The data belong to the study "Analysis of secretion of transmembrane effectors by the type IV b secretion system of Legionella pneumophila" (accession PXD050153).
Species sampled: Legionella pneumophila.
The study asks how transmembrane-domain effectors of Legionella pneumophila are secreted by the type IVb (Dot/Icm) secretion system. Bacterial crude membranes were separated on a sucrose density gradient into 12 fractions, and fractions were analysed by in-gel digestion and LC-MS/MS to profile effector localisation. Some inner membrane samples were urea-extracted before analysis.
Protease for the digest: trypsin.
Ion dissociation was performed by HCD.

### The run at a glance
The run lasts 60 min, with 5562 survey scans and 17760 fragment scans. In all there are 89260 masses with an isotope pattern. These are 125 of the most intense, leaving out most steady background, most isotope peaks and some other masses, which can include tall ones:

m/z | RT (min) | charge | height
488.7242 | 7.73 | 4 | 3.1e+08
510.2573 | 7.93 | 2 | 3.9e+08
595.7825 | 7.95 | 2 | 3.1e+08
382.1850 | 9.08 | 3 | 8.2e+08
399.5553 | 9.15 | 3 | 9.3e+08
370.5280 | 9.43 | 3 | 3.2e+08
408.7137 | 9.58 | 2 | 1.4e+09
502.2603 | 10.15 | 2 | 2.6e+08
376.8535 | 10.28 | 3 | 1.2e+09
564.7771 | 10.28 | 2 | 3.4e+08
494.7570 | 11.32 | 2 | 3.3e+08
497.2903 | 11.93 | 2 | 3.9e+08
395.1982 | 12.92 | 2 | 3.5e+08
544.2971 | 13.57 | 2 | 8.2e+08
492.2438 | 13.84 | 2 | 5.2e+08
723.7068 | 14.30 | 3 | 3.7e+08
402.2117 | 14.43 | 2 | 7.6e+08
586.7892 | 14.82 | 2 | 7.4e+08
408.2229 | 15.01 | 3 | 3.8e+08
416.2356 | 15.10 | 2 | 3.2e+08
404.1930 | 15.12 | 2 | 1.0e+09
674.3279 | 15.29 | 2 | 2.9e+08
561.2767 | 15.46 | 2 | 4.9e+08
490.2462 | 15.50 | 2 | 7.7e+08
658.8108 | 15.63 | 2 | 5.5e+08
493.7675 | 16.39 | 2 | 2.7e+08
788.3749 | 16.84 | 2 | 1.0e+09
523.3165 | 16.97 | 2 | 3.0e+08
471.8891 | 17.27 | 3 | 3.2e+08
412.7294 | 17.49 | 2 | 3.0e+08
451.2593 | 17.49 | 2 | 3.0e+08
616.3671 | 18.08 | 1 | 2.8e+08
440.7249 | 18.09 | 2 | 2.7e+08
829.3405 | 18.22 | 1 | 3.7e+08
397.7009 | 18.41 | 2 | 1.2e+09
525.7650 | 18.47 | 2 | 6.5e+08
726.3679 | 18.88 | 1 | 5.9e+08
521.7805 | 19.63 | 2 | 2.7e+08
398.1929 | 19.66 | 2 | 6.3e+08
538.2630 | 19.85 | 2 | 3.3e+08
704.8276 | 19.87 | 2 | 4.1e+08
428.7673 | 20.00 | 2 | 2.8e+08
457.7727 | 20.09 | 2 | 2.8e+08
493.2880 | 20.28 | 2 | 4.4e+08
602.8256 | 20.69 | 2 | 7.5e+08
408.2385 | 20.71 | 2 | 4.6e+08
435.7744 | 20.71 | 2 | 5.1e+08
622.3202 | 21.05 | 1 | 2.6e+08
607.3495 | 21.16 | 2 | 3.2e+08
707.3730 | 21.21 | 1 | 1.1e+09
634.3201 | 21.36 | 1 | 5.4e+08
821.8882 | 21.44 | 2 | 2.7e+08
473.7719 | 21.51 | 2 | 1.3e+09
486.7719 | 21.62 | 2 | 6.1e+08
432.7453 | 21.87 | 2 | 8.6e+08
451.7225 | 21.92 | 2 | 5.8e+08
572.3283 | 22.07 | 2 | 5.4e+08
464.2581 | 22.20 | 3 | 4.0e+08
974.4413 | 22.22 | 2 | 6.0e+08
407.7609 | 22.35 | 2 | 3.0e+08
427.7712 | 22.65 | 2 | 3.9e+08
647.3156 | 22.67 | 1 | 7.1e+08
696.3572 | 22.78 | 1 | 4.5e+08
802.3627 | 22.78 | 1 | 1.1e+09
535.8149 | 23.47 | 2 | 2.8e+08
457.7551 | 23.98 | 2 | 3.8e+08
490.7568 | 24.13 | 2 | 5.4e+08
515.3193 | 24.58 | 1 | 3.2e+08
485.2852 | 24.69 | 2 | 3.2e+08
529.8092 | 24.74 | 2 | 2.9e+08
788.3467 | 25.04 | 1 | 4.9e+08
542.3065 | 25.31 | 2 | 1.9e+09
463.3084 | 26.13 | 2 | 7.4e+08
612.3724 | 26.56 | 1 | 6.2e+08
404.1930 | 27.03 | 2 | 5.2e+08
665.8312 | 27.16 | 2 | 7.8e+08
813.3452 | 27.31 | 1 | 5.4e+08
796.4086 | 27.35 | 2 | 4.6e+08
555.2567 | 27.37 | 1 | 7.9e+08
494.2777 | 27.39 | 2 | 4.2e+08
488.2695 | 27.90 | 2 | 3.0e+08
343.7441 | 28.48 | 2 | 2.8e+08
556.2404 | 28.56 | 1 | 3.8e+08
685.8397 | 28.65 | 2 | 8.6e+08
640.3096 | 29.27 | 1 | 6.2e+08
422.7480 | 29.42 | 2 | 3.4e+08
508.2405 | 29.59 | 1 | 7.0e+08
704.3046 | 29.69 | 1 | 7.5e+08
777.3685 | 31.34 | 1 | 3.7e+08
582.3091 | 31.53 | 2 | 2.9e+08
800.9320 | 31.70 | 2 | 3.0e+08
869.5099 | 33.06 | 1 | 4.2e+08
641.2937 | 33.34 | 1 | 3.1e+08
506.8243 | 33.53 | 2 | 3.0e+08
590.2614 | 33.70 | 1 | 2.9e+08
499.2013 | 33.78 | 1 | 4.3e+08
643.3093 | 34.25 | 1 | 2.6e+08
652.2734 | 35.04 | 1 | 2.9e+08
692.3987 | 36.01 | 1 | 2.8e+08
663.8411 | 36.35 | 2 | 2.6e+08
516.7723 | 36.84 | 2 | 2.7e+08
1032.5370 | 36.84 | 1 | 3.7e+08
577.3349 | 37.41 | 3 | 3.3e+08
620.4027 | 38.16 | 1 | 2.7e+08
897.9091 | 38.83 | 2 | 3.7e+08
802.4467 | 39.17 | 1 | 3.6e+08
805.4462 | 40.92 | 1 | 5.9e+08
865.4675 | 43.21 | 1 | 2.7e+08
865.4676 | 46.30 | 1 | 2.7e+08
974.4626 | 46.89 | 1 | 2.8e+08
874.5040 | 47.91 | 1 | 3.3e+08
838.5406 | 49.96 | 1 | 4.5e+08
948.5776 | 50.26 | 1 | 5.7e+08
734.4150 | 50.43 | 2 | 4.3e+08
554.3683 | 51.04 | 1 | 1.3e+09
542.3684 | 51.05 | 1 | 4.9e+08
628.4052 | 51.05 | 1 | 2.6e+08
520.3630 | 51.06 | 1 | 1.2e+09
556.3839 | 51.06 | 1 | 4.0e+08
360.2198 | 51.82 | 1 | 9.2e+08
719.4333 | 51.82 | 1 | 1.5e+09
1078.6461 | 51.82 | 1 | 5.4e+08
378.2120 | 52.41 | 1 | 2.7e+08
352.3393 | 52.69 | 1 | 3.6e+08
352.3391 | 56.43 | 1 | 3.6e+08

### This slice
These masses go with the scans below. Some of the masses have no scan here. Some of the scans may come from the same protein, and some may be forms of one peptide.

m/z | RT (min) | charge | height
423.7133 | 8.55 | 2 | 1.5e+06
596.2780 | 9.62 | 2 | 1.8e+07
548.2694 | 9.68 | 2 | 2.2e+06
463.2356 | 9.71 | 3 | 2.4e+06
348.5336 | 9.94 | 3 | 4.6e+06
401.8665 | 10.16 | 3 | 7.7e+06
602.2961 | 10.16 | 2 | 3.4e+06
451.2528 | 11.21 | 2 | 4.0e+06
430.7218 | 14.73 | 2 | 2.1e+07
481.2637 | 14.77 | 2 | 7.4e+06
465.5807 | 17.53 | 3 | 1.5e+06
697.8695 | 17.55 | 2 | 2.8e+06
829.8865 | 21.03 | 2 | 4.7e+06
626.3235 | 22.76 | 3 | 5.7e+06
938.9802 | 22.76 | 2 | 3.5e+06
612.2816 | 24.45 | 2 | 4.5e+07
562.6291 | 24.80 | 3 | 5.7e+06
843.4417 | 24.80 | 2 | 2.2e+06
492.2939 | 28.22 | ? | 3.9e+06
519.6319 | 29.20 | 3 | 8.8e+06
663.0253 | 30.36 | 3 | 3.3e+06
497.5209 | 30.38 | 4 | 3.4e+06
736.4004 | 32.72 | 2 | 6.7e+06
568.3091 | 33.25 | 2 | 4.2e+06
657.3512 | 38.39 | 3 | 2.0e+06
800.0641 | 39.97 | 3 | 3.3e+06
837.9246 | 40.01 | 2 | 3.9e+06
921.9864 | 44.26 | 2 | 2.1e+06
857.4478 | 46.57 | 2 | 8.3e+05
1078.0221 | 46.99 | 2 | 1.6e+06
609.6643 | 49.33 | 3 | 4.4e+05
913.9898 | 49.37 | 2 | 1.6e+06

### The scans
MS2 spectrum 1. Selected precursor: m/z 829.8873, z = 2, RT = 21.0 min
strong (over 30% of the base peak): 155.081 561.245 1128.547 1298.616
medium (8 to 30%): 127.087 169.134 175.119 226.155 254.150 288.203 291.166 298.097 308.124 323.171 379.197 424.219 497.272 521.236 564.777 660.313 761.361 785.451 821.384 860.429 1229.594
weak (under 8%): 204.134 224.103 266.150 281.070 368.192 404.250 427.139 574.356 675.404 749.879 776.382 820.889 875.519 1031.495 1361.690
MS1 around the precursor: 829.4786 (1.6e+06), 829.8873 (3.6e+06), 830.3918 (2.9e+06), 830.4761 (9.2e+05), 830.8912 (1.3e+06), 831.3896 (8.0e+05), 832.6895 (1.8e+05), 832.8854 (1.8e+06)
Ion assignments: y2 = 204.134 | y3 = 291.166 | y4 = 404.250 | y6 = 574.356 | y7 = 675.404 | y9 = 875.519 | y13 = 1361.690 | y14(2+) = 749.879 | b2 = 298.097 | b3 = 427.139 | precursor-H2O(2+) = 820.889 | precursor-NH3(2+) = 821.384
Top hit: C[Carbamidomethyl]HENNETVTGLISGK, probability 0.90

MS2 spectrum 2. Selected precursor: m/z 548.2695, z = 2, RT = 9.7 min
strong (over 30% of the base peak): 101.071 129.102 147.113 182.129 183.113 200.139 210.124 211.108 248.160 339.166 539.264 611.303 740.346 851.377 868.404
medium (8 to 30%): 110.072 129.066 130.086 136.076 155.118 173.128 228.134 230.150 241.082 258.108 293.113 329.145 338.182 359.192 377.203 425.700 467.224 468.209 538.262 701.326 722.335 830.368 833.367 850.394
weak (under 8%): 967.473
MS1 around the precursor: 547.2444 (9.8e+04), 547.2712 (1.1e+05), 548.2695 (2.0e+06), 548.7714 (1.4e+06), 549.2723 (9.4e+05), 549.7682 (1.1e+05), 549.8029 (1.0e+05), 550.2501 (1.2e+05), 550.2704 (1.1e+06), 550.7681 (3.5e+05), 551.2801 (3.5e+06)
Ion assignments: nothing assigned
Top hit: none found

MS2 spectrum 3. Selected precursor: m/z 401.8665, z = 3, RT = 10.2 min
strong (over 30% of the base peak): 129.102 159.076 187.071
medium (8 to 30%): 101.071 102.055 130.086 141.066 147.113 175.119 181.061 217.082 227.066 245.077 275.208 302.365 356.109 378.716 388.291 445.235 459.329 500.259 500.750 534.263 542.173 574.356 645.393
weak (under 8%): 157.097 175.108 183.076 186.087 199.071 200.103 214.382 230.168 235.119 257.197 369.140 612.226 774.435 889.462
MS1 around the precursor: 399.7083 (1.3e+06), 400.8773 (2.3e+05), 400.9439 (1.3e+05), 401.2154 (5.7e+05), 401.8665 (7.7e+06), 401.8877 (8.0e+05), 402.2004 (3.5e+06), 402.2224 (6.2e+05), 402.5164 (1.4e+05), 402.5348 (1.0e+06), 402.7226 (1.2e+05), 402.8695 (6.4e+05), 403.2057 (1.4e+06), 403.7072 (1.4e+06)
Ion assignments: y1 = 147.113 | y2 = 275.208 | y3 = 388.291 | y4 = 459.329 | y4(2+) = 230.168 | y5 = 574.356 | y6 = 645.393 | y7 = 774.435 | y8 = 889.462 | y8(2+) = 445.235 | b2 = 187.071 | y1-H2O = 129.102 | y1-NH3 = 130.086 | y2-H2O = 257.197 | y7-H2O(2+) = 378.716 | y9-H2O(2+) = 500.259 | y9-NH3(2+) = 500.750 | b5-NH3 = 542.173 | b6-H2O = 612.226 | a2 = 159.076 | int(AQ) = 200.103 | int(DE-CO) = 217.082 | int(DE-H2O) = 227.066 | int(DE) = 245.077 | imm Q = 101.071 | imm E = 102.055
Top hit: DAQDEADAIKK, probability 0.99

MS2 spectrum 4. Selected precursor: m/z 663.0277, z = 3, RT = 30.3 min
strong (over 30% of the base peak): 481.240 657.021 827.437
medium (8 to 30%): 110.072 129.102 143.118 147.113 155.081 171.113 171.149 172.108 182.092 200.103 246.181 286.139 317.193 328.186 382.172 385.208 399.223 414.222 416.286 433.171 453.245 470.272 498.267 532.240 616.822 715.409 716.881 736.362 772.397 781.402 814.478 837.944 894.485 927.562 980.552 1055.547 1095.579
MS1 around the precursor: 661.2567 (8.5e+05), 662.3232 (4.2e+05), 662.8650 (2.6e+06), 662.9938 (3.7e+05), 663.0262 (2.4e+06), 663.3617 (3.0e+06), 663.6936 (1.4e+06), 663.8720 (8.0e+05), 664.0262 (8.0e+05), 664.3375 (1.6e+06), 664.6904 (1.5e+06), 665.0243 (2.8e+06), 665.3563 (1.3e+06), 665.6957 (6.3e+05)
Ion assignments: y1 = 147.113 | y2 = 246.181 | y4 = 416.286 | y9 = 980.552 | y10 = 1095.579 | y11(2+) = 616.822 | y13(2+) = 716.881 | y14(2+) = 781.402 | y15(2+) = 837.944 | y16(2+) = 894.485 | b2 = 200.103 | y1-H2O = 129.102 | y14-H2O(2+) = 772.397 | b2-H2O = 182.092 | a2 = 172.108 | precursor-H2O(3+) = 657.021 | imm H = 110.072
Top hit: QALLESLHDGQELHGIVK, probability 0.99

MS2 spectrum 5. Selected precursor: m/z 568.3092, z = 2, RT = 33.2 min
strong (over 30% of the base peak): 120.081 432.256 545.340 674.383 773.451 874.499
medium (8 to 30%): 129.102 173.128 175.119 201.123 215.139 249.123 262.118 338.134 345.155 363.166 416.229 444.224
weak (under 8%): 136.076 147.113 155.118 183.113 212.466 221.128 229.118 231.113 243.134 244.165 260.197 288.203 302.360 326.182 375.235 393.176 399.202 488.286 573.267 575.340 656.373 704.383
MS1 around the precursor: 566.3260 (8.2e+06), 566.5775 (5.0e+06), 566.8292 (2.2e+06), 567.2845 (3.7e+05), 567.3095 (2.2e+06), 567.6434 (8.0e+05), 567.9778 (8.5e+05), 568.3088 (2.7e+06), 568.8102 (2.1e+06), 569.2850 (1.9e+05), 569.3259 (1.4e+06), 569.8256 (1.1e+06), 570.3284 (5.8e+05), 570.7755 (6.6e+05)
Ion assignments: y1 = 175.119 | y2 = 288.203 | y3 = 375.235 | y4 = 432.256 | y5 = 545.340 | y6 = 674.383 | y7 = 773.451 | y8 = 874.499 | b3 = 262.118 | b4 = 363.166 | y6-H2O = 656.373 | b4-H2O = 345.155 | b5-H2O = 444.224 | b6-H2O = 573.267 | int(TV-CO) = 173.128 | int(TV-H2O) = 183.113 | int(TV) = 201.123 | int(EI-CO) = 215.139 | int(FT-CO) = 221.128 | int(VE) = 229.118 | int(FT-H2O) = 231.113 | int(EI) = 243.134 | int(FT) = 249.123 | imm F = 120.081
Top hit: GGFTVEIGSIR, probability 0.99

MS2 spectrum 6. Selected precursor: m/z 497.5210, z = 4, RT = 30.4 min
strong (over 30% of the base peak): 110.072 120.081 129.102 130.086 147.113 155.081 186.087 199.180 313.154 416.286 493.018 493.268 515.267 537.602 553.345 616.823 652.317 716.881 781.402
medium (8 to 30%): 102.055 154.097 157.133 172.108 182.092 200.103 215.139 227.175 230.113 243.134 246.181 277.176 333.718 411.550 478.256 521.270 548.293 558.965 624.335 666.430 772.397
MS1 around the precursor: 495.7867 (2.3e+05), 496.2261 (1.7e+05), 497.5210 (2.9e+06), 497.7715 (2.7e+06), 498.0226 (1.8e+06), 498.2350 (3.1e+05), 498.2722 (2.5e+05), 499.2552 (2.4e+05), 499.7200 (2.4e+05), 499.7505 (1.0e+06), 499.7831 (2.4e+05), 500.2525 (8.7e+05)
Same neutral mass as scan 4, in a different charge state and at about the same time. The peaks in common include scan 4's b2, y1, y2, y4, y11(2+), y13(2+) and y14(2+).
Ion assignments: y1 = 147.113 | y2 = 246.181 | y4 = 416.286 | y5 = 553.345 | y5(2+) = 277.176 | y6 = 666.430 | y6(2+) = 333.718 | y10(2+) = 548.293 | y11(2+) = 616.823 | y11(3+) = 411.550 | y13(2+) = 716.881 | y13(3+) = 478.256 | y14(2+) = 781.402 | y14(3+) = 521.270 | y15(3+) = 558.965 | b2 = 200.103 | y1-H2O = 129.102 | y1-NH3 = 130.086 | y14-H2O(2+) = 772.397 | b2-H2O = 182.092 | b6-H2O = 624.335 | b12-H2O(2+) = 652.317 | a2 = 172.108 | precursor-H2O(4+) = 493.018 | precursor-NH3(4+) = 493.268 | int(GQ) = 186.087 | int(LL-CO) = 199.180 | int(LE-CO) = 215.139 | int(LL) = 227.175 | int(LE) = 243.134 | imm E = 102.055 | imm H = 110.072
Top hit: QALLESLHDGQELHGIVK, probability 0.99

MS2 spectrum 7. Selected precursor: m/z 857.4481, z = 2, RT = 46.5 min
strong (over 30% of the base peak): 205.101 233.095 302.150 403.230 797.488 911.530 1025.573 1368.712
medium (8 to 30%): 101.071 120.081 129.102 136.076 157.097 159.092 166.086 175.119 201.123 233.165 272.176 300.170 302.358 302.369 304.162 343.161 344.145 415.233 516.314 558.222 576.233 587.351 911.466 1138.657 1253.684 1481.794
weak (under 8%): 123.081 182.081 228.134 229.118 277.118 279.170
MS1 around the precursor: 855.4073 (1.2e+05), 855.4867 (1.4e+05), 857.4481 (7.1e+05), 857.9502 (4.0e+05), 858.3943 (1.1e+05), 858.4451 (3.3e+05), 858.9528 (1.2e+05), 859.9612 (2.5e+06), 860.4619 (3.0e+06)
Ion assignments: y1 = 175.119 | y2 = 304.162 | y3 = 403.230 | y4 = 516.314 | y5 = 587.351 | y7 = 797.488 | y8 = 911.530 | y9 = 1025.573 | y10 = 1138.657 | y11 = 1253.684 | y12 = 1368.712 | y13 = 1481.794 | b2 = 233.095 | b5 = 576.233 | b5-H2O = 558.222 | a2 = 205.101 | int(ID-CO) = 201.123 | int(LN) = 228.134 | int(ID) = 229.118 | int(DLN) = 343.161 | int(IDD) = 344.145
Top hit: TMIDDLNNPLAIVER, probability 0.99

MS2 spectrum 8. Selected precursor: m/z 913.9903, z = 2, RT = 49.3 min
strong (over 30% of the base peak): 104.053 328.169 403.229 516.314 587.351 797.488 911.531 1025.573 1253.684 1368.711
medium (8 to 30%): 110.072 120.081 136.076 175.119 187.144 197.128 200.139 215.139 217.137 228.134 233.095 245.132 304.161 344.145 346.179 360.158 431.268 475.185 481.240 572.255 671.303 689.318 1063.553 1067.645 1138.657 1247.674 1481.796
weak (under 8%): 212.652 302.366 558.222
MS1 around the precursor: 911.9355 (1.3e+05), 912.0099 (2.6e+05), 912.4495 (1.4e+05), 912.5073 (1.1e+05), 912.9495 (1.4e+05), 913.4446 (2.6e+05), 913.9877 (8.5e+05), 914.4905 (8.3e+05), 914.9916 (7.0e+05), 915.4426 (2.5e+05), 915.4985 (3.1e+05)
Against scan 7, the neutral mass is about 113.08 Da heavier. Recurring here: scan 7's y5, y7, y8, y9, y10, y11, y12 and y13. Moved by the same mass: that scan's b2 to 346.179 (b3 here), b5 to 689.318 (b6 here).
Ion assignments: y1 = 175.119 | y2 = 304.161 | y3 = 403.229 | y4 = 516.314 | y5 = 587.351 | y7 = 797.488 | y8 = 911.531 | y9 = 1025.573 | y10 = 1138.657 | y11 = 1253.684 | y12 = 1368.711 | y13 = 1481.796 | b2 = 215.139 | b3 = 346.179 | b6 = 689.318 | b2-H2O = 197.128 | b3-H2O = 328.169 | b6-H2O = 671.303 | a2 = 187.144 | int(LN-CO) = 200.139 | int(MI-CO) = 217.137 | int(LN) = 228.134 | int(TM) = 233.095 | int(MI) = 245.132 | int(IDD) = 344.145 | int(MID) = 360.158 | int(MIDD) = 475.185 | imm M = 104.053
Top hit: LTMIDDLNNPLAIVER, probability 0.99

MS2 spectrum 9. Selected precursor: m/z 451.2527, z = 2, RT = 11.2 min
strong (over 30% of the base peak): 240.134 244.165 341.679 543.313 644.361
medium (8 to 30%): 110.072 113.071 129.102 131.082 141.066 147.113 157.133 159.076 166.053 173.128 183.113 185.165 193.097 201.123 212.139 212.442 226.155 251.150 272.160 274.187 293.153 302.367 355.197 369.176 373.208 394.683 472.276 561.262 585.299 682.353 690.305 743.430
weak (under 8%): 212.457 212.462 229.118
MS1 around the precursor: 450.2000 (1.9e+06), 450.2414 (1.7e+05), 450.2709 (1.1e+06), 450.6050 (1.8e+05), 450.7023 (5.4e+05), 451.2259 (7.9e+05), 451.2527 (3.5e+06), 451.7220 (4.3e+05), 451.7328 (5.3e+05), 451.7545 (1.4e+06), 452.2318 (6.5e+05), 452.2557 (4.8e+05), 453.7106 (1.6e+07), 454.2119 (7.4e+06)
Ion assignments: y1 = 147.113 | y2 = 244.165 | y3 = 373.208 | y4 = 472.276 | y5 = 543.313 | y5(2+) = 272.160 | y6 = 644.361 | y7 = 743.430 | b2 = 159.076 | y1-H2O = 129.102 | y2-H2O = 226.155 | y3-H2O = 355.197 | b2-H2O = 141.066 | b3-H2O = 240.134 | a2 = 131.082 | int(TV-CO) = 173.128 | int(TV-H2O) = 183.113 | int(TV) = 201.123 | int(VE) = 229.118
Top hit: GTVTAVEPK, probability 0.99

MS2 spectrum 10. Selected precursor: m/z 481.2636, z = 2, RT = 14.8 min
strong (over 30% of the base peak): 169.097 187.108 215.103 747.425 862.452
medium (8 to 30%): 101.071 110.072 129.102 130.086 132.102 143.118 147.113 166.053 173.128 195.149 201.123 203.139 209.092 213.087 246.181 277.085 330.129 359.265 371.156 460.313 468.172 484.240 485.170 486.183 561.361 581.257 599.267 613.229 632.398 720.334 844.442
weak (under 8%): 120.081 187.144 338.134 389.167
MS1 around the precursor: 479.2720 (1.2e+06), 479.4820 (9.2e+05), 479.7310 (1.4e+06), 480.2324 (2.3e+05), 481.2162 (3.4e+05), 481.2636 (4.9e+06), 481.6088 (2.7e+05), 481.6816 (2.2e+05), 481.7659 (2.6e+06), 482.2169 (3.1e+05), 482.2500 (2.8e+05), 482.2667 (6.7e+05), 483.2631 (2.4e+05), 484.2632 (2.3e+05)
Ion assignments: y1 = 147.113 | y2 = 246.181 | y3 = 359.265 | y4 = 460.313 | y5 = 561.361 | y6 = 632.398 | y7 = 747.425 | y8 = 862.452 | b2 = 215.103 | b3 = 330.129 | y1-H2O = 129.102 | y1-NH3 = 130.086 | y8-H2O = 844.442 | a2 = 187.108 | int(DATT) = 389.167
Top hit: VDDATTIVK, probability 0.99

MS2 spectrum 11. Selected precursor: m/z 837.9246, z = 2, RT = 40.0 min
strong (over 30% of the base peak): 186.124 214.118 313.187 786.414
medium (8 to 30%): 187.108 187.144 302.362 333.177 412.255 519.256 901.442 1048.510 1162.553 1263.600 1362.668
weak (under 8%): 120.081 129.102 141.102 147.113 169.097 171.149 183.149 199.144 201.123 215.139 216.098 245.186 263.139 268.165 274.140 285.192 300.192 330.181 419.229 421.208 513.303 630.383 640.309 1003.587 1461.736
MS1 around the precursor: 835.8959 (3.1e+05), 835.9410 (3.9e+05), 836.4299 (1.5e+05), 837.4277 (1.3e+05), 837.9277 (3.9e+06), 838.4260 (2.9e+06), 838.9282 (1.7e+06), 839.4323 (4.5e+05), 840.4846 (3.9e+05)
Ion assignments: y1 = 147.113 | y3 = 333.177 | y4 = 519.256 | y7 = 786.414 | y8 = 901.442 | y9 = 1048.510 | y10 = 1162.553 | y11 = 1263.600 | y12 = 1362.668 | y13 = 1461.736 | b2 = 214.118 | b3 = 313.187 | b4 = 412.255 | b5 = 513.303 | y1-H2O = 129.102 | a2 = 186.124 | a3 = 285.192 | int(VV-CO) = 171.149 | int(VV) = 199.144 | int(VT) = 201.123 | int(TN) = 216.098 | int(PGI) = 268.165 | int(VVT) = 300.192 | int(PGIWGE) = 640.309 | imm F = 120.081
Top hit: NVVVTNFDPGIWGEK, probability 0.99

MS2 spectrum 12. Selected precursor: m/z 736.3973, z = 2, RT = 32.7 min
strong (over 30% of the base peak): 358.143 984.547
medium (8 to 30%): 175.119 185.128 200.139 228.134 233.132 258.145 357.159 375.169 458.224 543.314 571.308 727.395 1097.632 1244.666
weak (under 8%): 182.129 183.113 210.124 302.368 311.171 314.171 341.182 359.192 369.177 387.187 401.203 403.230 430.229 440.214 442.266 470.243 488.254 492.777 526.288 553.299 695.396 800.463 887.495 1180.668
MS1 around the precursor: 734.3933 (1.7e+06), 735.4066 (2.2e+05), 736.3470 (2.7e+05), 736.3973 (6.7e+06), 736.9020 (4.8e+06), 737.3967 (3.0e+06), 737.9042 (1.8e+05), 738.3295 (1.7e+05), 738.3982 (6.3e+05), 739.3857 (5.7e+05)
Ion assignments: y1 = 175.119 | y3 = 403.230 | y8 = 800.463 | y9 = 887.495 | y10 = 984.547 | y10(2+) = 492.777 | y11 = 1097.632 | y12 = 1244.666 | b2 = 228.134 | b3 = 375.169 | b4 = 488.254 | y12-CH4SO = 1180.668 | b2-H2O = 210.124 | b3-CH4SO = 311.171 | b3-H2O = 357.159 | b3-NH3 = 358.143 | b4-H2O = 470.243 | a2 = 200.139 | precursor-H2O(2+) = 727.395 | int(AL) = 185.128
Top hit: QVM[Oxidation]LPSGGALVIDR, probability 0.90

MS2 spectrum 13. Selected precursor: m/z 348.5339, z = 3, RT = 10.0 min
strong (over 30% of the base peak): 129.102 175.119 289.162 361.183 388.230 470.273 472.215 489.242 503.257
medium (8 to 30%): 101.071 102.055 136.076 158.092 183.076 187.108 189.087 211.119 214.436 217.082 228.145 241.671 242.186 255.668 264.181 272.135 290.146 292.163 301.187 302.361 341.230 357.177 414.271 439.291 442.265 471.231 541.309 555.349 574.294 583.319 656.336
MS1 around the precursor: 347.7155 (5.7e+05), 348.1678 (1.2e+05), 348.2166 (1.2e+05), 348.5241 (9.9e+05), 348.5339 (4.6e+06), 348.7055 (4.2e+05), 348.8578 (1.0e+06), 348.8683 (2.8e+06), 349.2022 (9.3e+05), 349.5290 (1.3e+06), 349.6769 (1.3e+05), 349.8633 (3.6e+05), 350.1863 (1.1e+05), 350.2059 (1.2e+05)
Ion assignments: y1 = 175.119 | y2 = 290.146 | y3 = 361.183 | y4 = 489.242 | b2 = 242.186 | b4 = 442.265 | b5 = 555.349 | y1-NH3 = 158.092 | y2-H2O = 272.135 | y4-H2O = 471.231 | y4-NH3 = 472.215 | y6-NH3 = 656.336 | a4 = 414.271 | imm Q = 101.071 | imm E = 102.055
Top hit: LKEALQADR, probability 0.98

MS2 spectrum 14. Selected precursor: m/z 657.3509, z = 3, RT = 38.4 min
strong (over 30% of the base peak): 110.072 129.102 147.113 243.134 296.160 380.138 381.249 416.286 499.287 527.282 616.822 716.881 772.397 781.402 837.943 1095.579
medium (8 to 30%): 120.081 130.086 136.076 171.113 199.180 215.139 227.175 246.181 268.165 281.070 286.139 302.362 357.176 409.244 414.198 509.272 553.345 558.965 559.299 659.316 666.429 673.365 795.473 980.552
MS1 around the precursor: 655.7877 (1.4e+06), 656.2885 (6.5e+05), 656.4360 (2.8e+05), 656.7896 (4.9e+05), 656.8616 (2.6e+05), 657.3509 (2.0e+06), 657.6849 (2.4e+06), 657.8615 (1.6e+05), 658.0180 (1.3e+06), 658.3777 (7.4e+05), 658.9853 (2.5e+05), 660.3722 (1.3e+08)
Against scan 6, the neutral mass is about 17.02 Da lighter. The peaks in common include scan 6's y2, y4, y5, y6, y11(2+), y13(2+), y14(2+) and y15(3+).
Ion assignments: y1 = 147.113 | y2 = 246.181 | y4 = 416.286 | y5 = 553.345 | y6 = 666.429 | y7 = 795.473 | y9 = 980.552 | y10 = 1095.579 | y11(2+) = 616.822 | y12(2+) = 673.365 | y13(2+) = 716.881 | y14(2+) = 781.402 | y15(2+) = 837.943 | y15(3+) = 558.965 | b3 = 296.160 | b4 = 409.244 | y1-H2O = 129.102 | y1-NH3 = 130.086 | y14-H2O(2+) = 772.397 | a3 = 268.165 | a4 = 381.249 | int(GI) = 171.113 | int(LL-CO) = 199.180 | int(LE-CO) = 215.139 | int(LL) = 227.175 | int(LE) = 243.134 | imm H = 110.072 | y15(3+)+i = 559.299
Top hit: [Gln->pyro-Glu]-QALLESLHDGQELHGIVK, probability 0.99

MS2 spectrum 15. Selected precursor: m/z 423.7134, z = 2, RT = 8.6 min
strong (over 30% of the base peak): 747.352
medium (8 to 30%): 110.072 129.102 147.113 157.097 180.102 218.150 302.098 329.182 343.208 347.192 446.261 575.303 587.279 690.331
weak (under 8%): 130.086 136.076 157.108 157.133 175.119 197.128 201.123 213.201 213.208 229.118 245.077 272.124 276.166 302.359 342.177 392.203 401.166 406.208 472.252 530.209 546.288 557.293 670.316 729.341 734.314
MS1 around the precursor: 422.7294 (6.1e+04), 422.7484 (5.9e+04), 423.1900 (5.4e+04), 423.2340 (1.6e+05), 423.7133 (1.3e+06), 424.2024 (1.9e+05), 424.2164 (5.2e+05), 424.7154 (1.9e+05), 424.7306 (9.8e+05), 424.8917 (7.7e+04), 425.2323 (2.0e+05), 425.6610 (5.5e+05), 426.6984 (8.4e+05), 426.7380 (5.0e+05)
Ion assignments: y1 = 147.113 | y2 = 218.150 | y3 = 347.192 | y4 = 446.261 | y5 = 575.303 | y6 = 690.331 | y7 = 747.352 | b2 = 157.097 | b3 = 272.124 | b4 = 401.166 | y1-NH3 = 130.086 | y2-NH3 = 201.123 | y3-H2O = 329.182 | y5-H2O = 557.293 | y7-H2O = 729.341 | a2 = 129.102 | int(EV) = 229.118 | int(DE) = 245.077 | int(GDE) = 302.098
Top hit: VGDEVEAK, probability 0.99

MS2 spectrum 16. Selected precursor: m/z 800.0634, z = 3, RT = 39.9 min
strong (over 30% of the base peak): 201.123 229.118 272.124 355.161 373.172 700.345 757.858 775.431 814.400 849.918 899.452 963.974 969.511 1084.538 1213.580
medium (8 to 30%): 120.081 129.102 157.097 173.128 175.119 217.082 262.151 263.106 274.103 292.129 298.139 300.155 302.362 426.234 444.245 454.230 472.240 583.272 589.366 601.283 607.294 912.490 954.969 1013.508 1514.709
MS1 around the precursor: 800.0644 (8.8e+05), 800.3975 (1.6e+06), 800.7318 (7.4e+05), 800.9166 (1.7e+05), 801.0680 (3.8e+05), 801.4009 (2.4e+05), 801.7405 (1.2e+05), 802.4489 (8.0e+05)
Ion assignments: y1 = 175.119 | y2 = 262.151 | y5 = 589.366 | y7 = 775.431 | y8 = 912.490 | y9 = 969.511 | y10 = 1084.538 | y11 = 1213.580 | y11(2+) = 607.294 | y14 = 1514.709 | y14(2+) = 757.858 | y15(2+) = 814.400 | y16(2+) = 849.918 | y17(2+) = 899.452 | y18(2+) = 963.974 | y19(2+) = 1013.508 | b2 = 157.097 | b3 = 272.124 | b4 = 373.172 | b5 = 472.240 | b6 = 601.283 | b7 = 700.345 | y18-H2O(2+) = 954.969 | b4-H2O = 355.161 | b5-H2O = 454.230 | b6-H2O = 583.272 | a2 = 129.102 | a5 = 444.245 | int(TV-CO) = 173.128 | int(TV) = 201.123 | int(DT) = 217.082 | int(VE) = 229.118 | int(GDT) = 274.103 | int(EVA) = 300.155
Top hit: VGDTVEVALDSVEDGHGETLLSR, probability 0.99

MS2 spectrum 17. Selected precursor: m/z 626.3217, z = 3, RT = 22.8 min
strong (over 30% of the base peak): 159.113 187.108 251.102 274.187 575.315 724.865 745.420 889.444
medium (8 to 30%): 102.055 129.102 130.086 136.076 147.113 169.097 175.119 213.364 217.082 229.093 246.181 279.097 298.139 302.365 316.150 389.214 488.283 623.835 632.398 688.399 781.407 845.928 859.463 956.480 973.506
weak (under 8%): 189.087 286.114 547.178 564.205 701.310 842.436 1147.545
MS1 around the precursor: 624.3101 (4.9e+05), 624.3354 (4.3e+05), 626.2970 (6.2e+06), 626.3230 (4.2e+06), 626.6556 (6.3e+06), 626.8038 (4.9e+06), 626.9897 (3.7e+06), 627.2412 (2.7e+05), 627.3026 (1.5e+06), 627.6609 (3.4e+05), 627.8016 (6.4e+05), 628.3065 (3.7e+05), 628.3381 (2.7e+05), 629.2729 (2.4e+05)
Relative to scan 10, the neutral mass is about 915.43 Da heavier. Recurring here: that scan's y1, y2 and y6.
Ion assignments: y1 = 147.113 | y2 = 246.181 | y6 = 632.398 | y11(2+) = 623.835 | y13(2+) = 724.865 | y14(2+) = 781.407 | y15(2+) = 845.928 | y16(2+) = 889.444 | b2 = 187.108 | b3 = 316.150 | y1-H2O = 129.102 | y1-NH3 = 130.086 | b2-H2O = 169.097 | b3-H2O = 298.139 | a2 = 159.113 | imm E = 102.055
Top hit: VSELSDERVDDATTIVK, probability 0.99

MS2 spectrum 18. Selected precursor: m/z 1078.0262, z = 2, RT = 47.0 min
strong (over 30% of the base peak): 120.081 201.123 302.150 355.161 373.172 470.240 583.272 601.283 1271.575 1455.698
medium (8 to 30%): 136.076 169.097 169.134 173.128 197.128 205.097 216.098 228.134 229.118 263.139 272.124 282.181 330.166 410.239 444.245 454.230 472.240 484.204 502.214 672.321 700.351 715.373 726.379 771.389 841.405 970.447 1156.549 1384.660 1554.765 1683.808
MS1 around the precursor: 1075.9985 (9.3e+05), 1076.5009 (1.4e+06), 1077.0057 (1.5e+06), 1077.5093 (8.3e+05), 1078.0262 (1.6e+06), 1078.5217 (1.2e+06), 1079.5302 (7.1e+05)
Relative to scan 16, this peptide measures about 243.13 Da lighter. Recurring here: that scan's b3, b4, b5, b6 and b7. Shifted by that mass: that scan's y9 to 726.379 (y7 here), y10 to 841.405 (y8 here), y11 to 970.447 (y9 here), y14 to 1271.575 (y12 here).
Ion assignments: y7 = 726.379 | y8 = 841.405 | y9 = 970.447 | y11 = 1156.549 | y12 = 1271.575 | y13 = 1384.660 | y14 = 1455.698 | y15 = 1554.765 | y16 = 1683.808 | b3 = 272.124 | b4 = 373.172 | b5 = 472.240 | b6 = 601.283 | b7 = 700.351 | b8 = 771.389 | b4-H2O = 355.161 | b5-H2O = 454.230 | b6-H2O = 583.272 | a5 = 444.245 | int(TV-CO) = 173.128 | int(TV) = 201.123 | int(VE) = 229.118 | int(TVE) = 330.166
Top hit: VGDTVEVALDSVEDGHGETLL, probability 0.99

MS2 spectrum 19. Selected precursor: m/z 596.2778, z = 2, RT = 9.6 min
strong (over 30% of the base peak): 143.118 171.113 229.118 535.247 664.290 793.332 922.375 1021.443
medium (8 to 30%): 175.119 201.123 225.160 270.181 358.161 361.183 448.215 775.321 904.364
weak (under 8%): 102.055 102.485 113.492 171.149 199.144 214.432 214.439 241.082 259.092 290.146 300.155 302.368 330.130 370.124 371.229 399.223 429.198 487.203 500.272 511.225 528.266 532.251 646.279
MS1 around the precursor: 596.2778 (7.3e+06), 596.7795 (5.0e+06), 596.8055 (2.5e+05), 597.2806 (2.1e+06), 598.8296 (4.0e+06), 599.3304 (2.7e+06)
Ion assignments: y1 = 175.119 | y2 = 290.146 | y3 = 361.183 | y4 = 448.215 | y5 = 535.247 | y6 = 664.290 | y7 = 793.332 | y8 = 922.375 | y9 = 1021.443 | y9(2+) = 511.225 | b2 = 171.113 | b3 = 270.181 | b4 = 399.223 | b5 = 528.266 | y6-H2O = 646.279 | y7-H2O = 775.321 | y8-H2O = 904.364 | a2 = 143.118 | a4 = 371.229 | a5 = 500.272 | int(VV-CO) = 171.149 | int(VV) = 199.144 | int(VE-CO) = 201.123 | int(VE) = 229.118 | int(EE-H2O) = 241.082 | int(EE) = 259.092 | int(VEE) = 358.161 | int(VEEE) = 487.203 | imm E = 102.055
Top hit: AVVEEESSADR, probability 0.99

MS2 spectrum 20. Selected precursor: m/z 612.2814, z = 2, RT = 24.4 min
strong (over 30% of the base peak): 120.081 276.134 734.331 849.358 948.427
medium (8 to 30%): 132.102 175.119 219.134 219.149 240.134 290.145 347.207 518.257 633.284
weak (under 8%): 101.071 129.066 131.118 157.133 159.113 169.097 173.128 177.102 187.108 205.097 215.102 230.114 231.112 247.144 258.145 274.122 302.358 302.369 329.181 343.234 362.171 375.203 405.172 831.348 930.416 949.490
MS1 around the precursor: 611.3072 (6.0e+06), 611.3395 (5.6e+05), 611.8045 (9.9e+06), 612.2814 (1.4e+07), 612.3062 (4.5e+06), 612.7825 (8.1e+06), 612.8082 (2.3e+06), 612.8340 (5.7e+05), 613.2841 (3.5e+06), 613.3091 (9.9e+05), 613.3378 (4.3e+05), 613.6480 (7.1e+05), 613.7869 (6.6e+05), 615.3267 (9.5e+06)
Ion assignments: y1 = 175.119 | y2 = 290.145 | y3 = 405.172 | y4 = 518.257 | y5 = 633.284 | y6 = 734.331 | y7 = 849.358 | y8 = 948.427 | b2 = 129.066 | b3 = 276.134 | b4 = 375.203 | y7-H2O = 831.348 | y8-H2O = 930.416 | a2 = 101.071 | a4 = 347.207 | int(GF-CO) = 177.102 | int(VD-CO) = 187.108 | int(GF) = 205.097 | int(VD) = 215.102 | int(FV-CO) = 219.149 | int(FV) = 247.144 | int(FVD) = 362.171 | imm F = 120.081
Top hit: AGFVDTDLDDR, probability 0.99

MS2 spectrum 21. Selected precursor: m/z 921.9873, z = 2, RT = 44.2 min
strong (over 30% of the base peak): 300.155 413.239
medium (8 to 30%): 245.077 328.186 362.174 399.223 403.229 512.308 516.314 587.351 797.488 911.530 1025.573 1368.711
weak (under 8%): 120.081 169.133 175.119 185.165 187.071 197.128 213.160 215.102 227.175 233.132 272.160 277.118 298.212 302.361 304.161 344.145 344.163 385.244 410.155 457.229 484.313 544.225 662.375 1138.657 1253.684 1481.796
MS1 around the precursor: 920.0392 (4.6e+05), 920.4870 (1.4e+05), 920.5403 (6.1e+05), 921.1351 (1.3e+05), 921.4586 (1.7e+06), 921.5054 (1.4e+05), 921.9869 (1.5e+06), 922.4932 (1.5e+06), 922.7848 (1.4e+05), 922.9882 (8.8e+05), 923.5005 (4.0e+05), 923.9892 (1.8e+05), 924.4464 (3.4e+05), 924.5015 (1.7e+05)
Against scan 8, this peptide measures about 15.99 Da heavier. Shared peaks include scan 8's y5, y7, y8, y9, y10, y11, y12 and y13. Shifted by that mass: scan 8's b3 to 362.174.
Ion assignments: y1 = 175.119 | y2 = 304.161 | y3 = 403.229 | y4 = 516.314 | y5 = 587.351 | y7 = 797.488 | y8 = 911.530 | y9 = 1025.573 | y10 = 1138.657 | y11 = 1253.684 | y12 = 1368.711 | y13 = 1481.796 | b3 = 362.174 | b2-H2O = 197.128 | b3-H2O = 344.163 | int(LAI) = 298.212 | int(IDD) = 344.145 | int(AIVE) = 413.239 | int(IDDL) = 457.229
Top hit: LTM[Oxidation]IDDLNNPLAIVER, probability 0.99

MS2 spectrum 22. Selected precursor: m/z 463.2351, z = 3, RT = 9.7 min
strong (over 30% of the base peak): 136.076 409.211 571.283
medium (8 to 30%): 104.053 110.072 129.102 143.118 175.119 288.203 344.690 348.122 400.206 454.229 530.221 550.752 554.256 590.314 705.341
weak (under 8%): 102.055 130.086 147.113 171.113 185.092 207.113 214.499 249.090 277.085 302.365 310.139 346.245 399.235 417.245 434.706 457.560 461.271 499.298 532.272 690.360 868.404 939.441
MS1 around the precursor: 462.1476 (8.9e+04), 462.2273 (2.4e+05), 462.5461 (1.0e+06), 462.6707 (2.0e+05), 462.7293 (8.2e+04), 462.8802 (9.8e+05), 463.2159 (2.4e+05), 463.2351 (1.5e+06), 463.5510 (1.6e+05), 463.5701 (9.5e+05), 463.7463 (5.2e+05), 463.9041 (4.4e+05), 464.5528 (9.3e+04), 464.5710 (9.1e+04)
Ion assignments: y1 = 175.119 | y2 = 288.203 | y3 = 417.245 | y4 = 532.272 | y5(2+) = 344.690 | y6(2+) = 409.211 | b3 = 399.235 | b5 = 571.283 | b9(2+) = 550.752 | y6-H2O(2+) = 400.206 | b5-NH3 = 554.256 | precursor-NH3(3+) = 457.560 | int(ERDE) = 530.221 | imm E = 102.055
Top hit: RIEGDERDELR, probability 0.99

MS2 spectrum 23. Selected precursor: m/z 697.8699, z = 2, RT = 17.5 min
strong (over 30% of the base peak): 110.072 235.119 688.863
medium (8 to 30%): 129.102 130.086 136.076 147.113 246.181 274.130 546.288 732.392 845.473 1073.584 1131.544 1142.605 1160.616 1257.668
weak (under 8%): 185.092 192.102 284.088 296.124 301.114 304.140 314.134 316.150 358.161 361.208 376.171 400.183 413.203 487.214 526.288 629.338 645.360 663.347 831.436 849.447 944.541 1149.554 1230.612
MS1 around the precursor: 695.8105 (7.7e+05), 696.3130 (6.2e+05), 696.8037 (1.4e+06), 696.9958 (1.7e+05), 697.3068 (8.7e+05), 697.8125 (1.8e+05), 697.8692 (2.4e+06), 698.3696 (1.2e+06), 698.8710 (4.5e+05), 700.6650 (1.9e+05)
Ion assignments: y1 = 147.113 | y2 = 246.181 | y3 = 361.208 | y5 = 546.288 | y6 = 645.360 | y7 = 732.392 | y8 = 845.473 | y9 = 944.541 | y10 = 1073.584 | y11 = 1160.616 | y12 = 1257.668 | y12(2+) = 629.338 | b2 = 235.119 | b6 = 663.347 | b8 = 849.447 | b11 = 1149.554 | y1-H2O = 129.102 | y1-NH3 = 130.086 | y11-H2O = 1142.605 | b3-H2O = 304.140 | b8-H2O = 831.436 | b11-H2O = 1131.544 | b12-H2O = 1230.612 | precursor-H2O(2+) = 688.863 | int(PS) = 185.092 | int(PSE-H2O) = 296.124 | int(GQD) = 301.114 | int(PSE) = 314.134 | int(SEV) = 316.150 | int(VGQD) = 400.183 | int(PSEV) = 413.203 | int(PSEVL) = 526.288 | imm H = 110.072
Top hit: HPSEVLSVGQDVK, probability 0.99

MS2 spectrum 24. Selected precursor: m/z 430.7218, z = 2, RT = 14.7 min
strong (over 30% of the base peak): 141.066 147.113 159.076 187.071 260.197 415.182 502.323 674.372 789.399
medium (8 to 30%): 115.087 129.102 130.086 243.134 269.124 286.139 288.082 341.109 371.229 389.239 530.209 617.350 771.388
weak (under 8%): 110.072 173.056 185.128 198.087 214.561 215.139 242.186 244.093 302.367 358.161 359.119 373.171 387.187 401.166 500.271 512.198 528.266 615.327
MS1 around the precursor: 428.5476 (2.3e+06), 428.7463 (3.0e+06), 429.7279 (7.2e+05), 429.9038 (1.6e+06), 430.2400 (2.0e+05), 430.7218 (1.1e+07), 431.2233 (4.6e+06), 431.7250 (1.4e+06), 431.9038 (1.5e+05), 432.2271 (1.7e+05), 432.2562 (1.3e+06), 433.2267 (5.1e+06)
Ion assignments: y1 = 147.113 | y2 = 260.197 | y3 = 389.239 | y4 = 502.323 | y5 = 617.350 | y6 = 674.372 | y7 = 789.399 | b2 = 187.071 | b3 = 244.093 | b4 = 359.119 | y1-H2O = 129.102 | y1-NH3 = 130.086 | y2-H2O = 242.186 | y3-H2O = 371.229 | y7-H2O = 771.388 | b4-H2O = 341.109 | a2 = 159.076 | int(DG) = 173.056 | int(IE-CO) = 215.139 | int(IE) = 243.134 | int(GDI) = 286.139 | int(DGD) = 288.082 | int(DIE) = 358.161 | int(DGDI) = 401.166 | int(GDIE) = 415.182
Top hit: ADGDIEIK, probability 0.99

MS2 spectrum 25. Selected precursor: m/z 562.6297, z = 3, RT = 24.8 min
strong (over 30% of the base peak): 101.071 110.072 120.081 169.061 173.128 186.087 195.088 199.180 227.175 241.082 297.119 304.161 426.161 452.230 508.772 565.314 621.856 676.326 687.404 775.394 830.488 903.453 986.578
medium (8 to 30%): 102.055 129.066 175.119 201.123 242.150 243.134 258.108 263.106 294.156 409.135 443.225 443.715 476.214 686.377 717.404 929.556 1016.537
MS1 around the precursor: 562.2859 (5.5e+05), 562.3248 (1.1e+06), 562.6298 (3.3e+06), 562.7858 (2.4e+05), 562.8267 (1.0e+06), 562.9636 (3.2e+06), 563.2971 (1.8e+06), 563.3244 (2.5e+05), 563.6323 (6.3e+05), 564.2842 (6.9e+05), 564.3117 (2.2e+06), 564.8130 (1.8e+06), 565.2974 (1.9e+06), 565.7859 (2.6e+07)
Ion assignments: y1 = 175.119 | y2 = 304.161 | y5 = 676.326 | y6 = 775.394 | y7 = 903.453 | y7(2+) = 452.230 | y8 = 1016.537 | y8(2+) = 508.772 | y9(2+) = 565.314 | y10(2+) = 621.856 | y11(2+) = 686.377 | y7-H2O(2+) = 443.225 | y7-NH3(2+) = 443.715 | b2-H2O = 169.061 | b3-H2O = 297.119 | b4-H2O = 426.161 | a1 = 102.055 | int(GQ) = 186.087 | int(LL-CO) = 199.180 | int(LL) = 227.175 | int(IQ) = 242.150 | int(EL) = 243.134 | int(QE) = 258.108 | imm Q = 101.071
Top hit: EGQELLIQVDKEER, probability 0.99

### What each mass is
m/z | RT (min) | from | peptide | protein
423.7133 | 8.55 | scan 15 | VGDEVEAK | rpsA
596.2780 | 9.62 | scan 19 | AVVEEESSADR | rpsA
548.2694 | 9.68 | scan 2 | not assigned | -
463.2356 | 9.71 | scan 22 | RIEGDERDELR | Ribonuclease G (A0AAN5PEY8)
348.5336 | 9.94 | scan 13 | LKEALQADR | Ribonuclease G (A0AAN5PEY8)
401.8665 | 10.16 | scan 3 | DAQDEADAIKK | rpsA
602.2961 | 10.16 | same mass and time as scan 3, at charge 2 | DAQDEADAIKK | rpsA
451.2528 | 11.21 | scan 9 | GTVTAVEPK | rpsA
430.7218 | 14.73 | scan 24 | ADGDIEIK | lvgA
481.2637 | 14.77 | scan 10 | VDDATTIVK | rpsA
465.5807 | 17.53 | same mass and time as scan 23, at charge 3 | HPSEVLSVGQDVK | rpsA
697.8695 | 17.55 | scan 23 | HPSEVLSVGQDVK | rpsA
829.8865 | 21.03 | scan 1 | C[Carbamidomethyl]HENNETVTGLISGK | rpsA
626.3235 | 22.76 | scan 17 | VSELSDERVDDATTIVK | rpsA
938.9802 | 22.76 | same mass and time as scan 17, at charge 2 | VSELSDERVDDATTIVK | rpsA
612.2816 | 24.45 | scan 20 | AGFVDTDLDDR | lvgA
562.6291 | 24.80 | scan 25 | EGQELLIQVDKEER | Ribonuclease G (A0AAN5PEY8)
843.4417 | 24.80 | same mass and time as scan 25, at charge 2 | EGQELLIQVDKEER | Ribonuclease G (A0AAN5PEY8)
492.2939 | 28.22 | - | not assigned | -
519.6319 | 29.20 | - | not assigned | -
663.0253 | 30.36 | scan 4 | QALLESLHDGQELHGIVK | rpsA
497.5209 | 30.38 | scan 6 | QALLESLHDGQELHGIVK | rpsA
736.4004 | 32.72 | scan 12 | QVM[Oxidation]LPSGGALVIDR | Ribonuclease G (A0AAN5PEY8)
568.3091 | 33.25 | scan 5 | GGFTVEIGSIR | rpsA
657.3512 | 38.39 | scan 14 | [Gln->pyro-Glu]-QALLESLHDGQELHGIVK | rpsA
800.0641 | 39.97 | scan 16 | VGDTVEVALDSVEDGHGETLLSR | rpsA
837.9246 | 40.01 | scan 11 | NVVVTNFDPGIWGEK | lvgA
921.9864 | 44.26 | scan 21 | LTM[Oxidation]IDDLNNPLAIVER | lvgA
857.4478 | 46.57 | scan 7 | TMIDDLNNPLAIVER | lvgA
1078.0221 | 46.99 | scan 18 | VGDTVEVALDSVEDGHGETLL | rpsA
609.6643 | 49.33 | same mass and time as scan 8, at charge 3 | LTMIDDLNNPLAIVER | lvgA
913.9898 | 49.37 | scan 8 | LTMIDDLNNPLAIVER | lvgA

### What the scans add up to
- Scans 1, 3, 4, 5, 6, 9, 10, 14, 15, 16, 17, 18, 19 and 23: 12 peptides of 30S ribosomal protein S1 (rpsA, A0A0C9PEH3). These scans cover residues 64-86, 101-115, 118-128, 172-200, 230-242, 456-464, 480-504 and 523-533 of its 558 residues.
- Scans 7, 8, 11, 20, 21 and 24: 5 peptides of Type 4 adapter protein LvgA (lvgA, Q5ZY48). These scans cover residues 2-20, 22-37 and 158-172 of its 208 residues.
- Scans 12, 13, 22 and 25: 4 peptides of Ribonuclease G (JBJ86_05475, A0AAN5PEY8). These scans cover residues 102-115, 148-158, 287-300 and 368-376 of its 667 residues.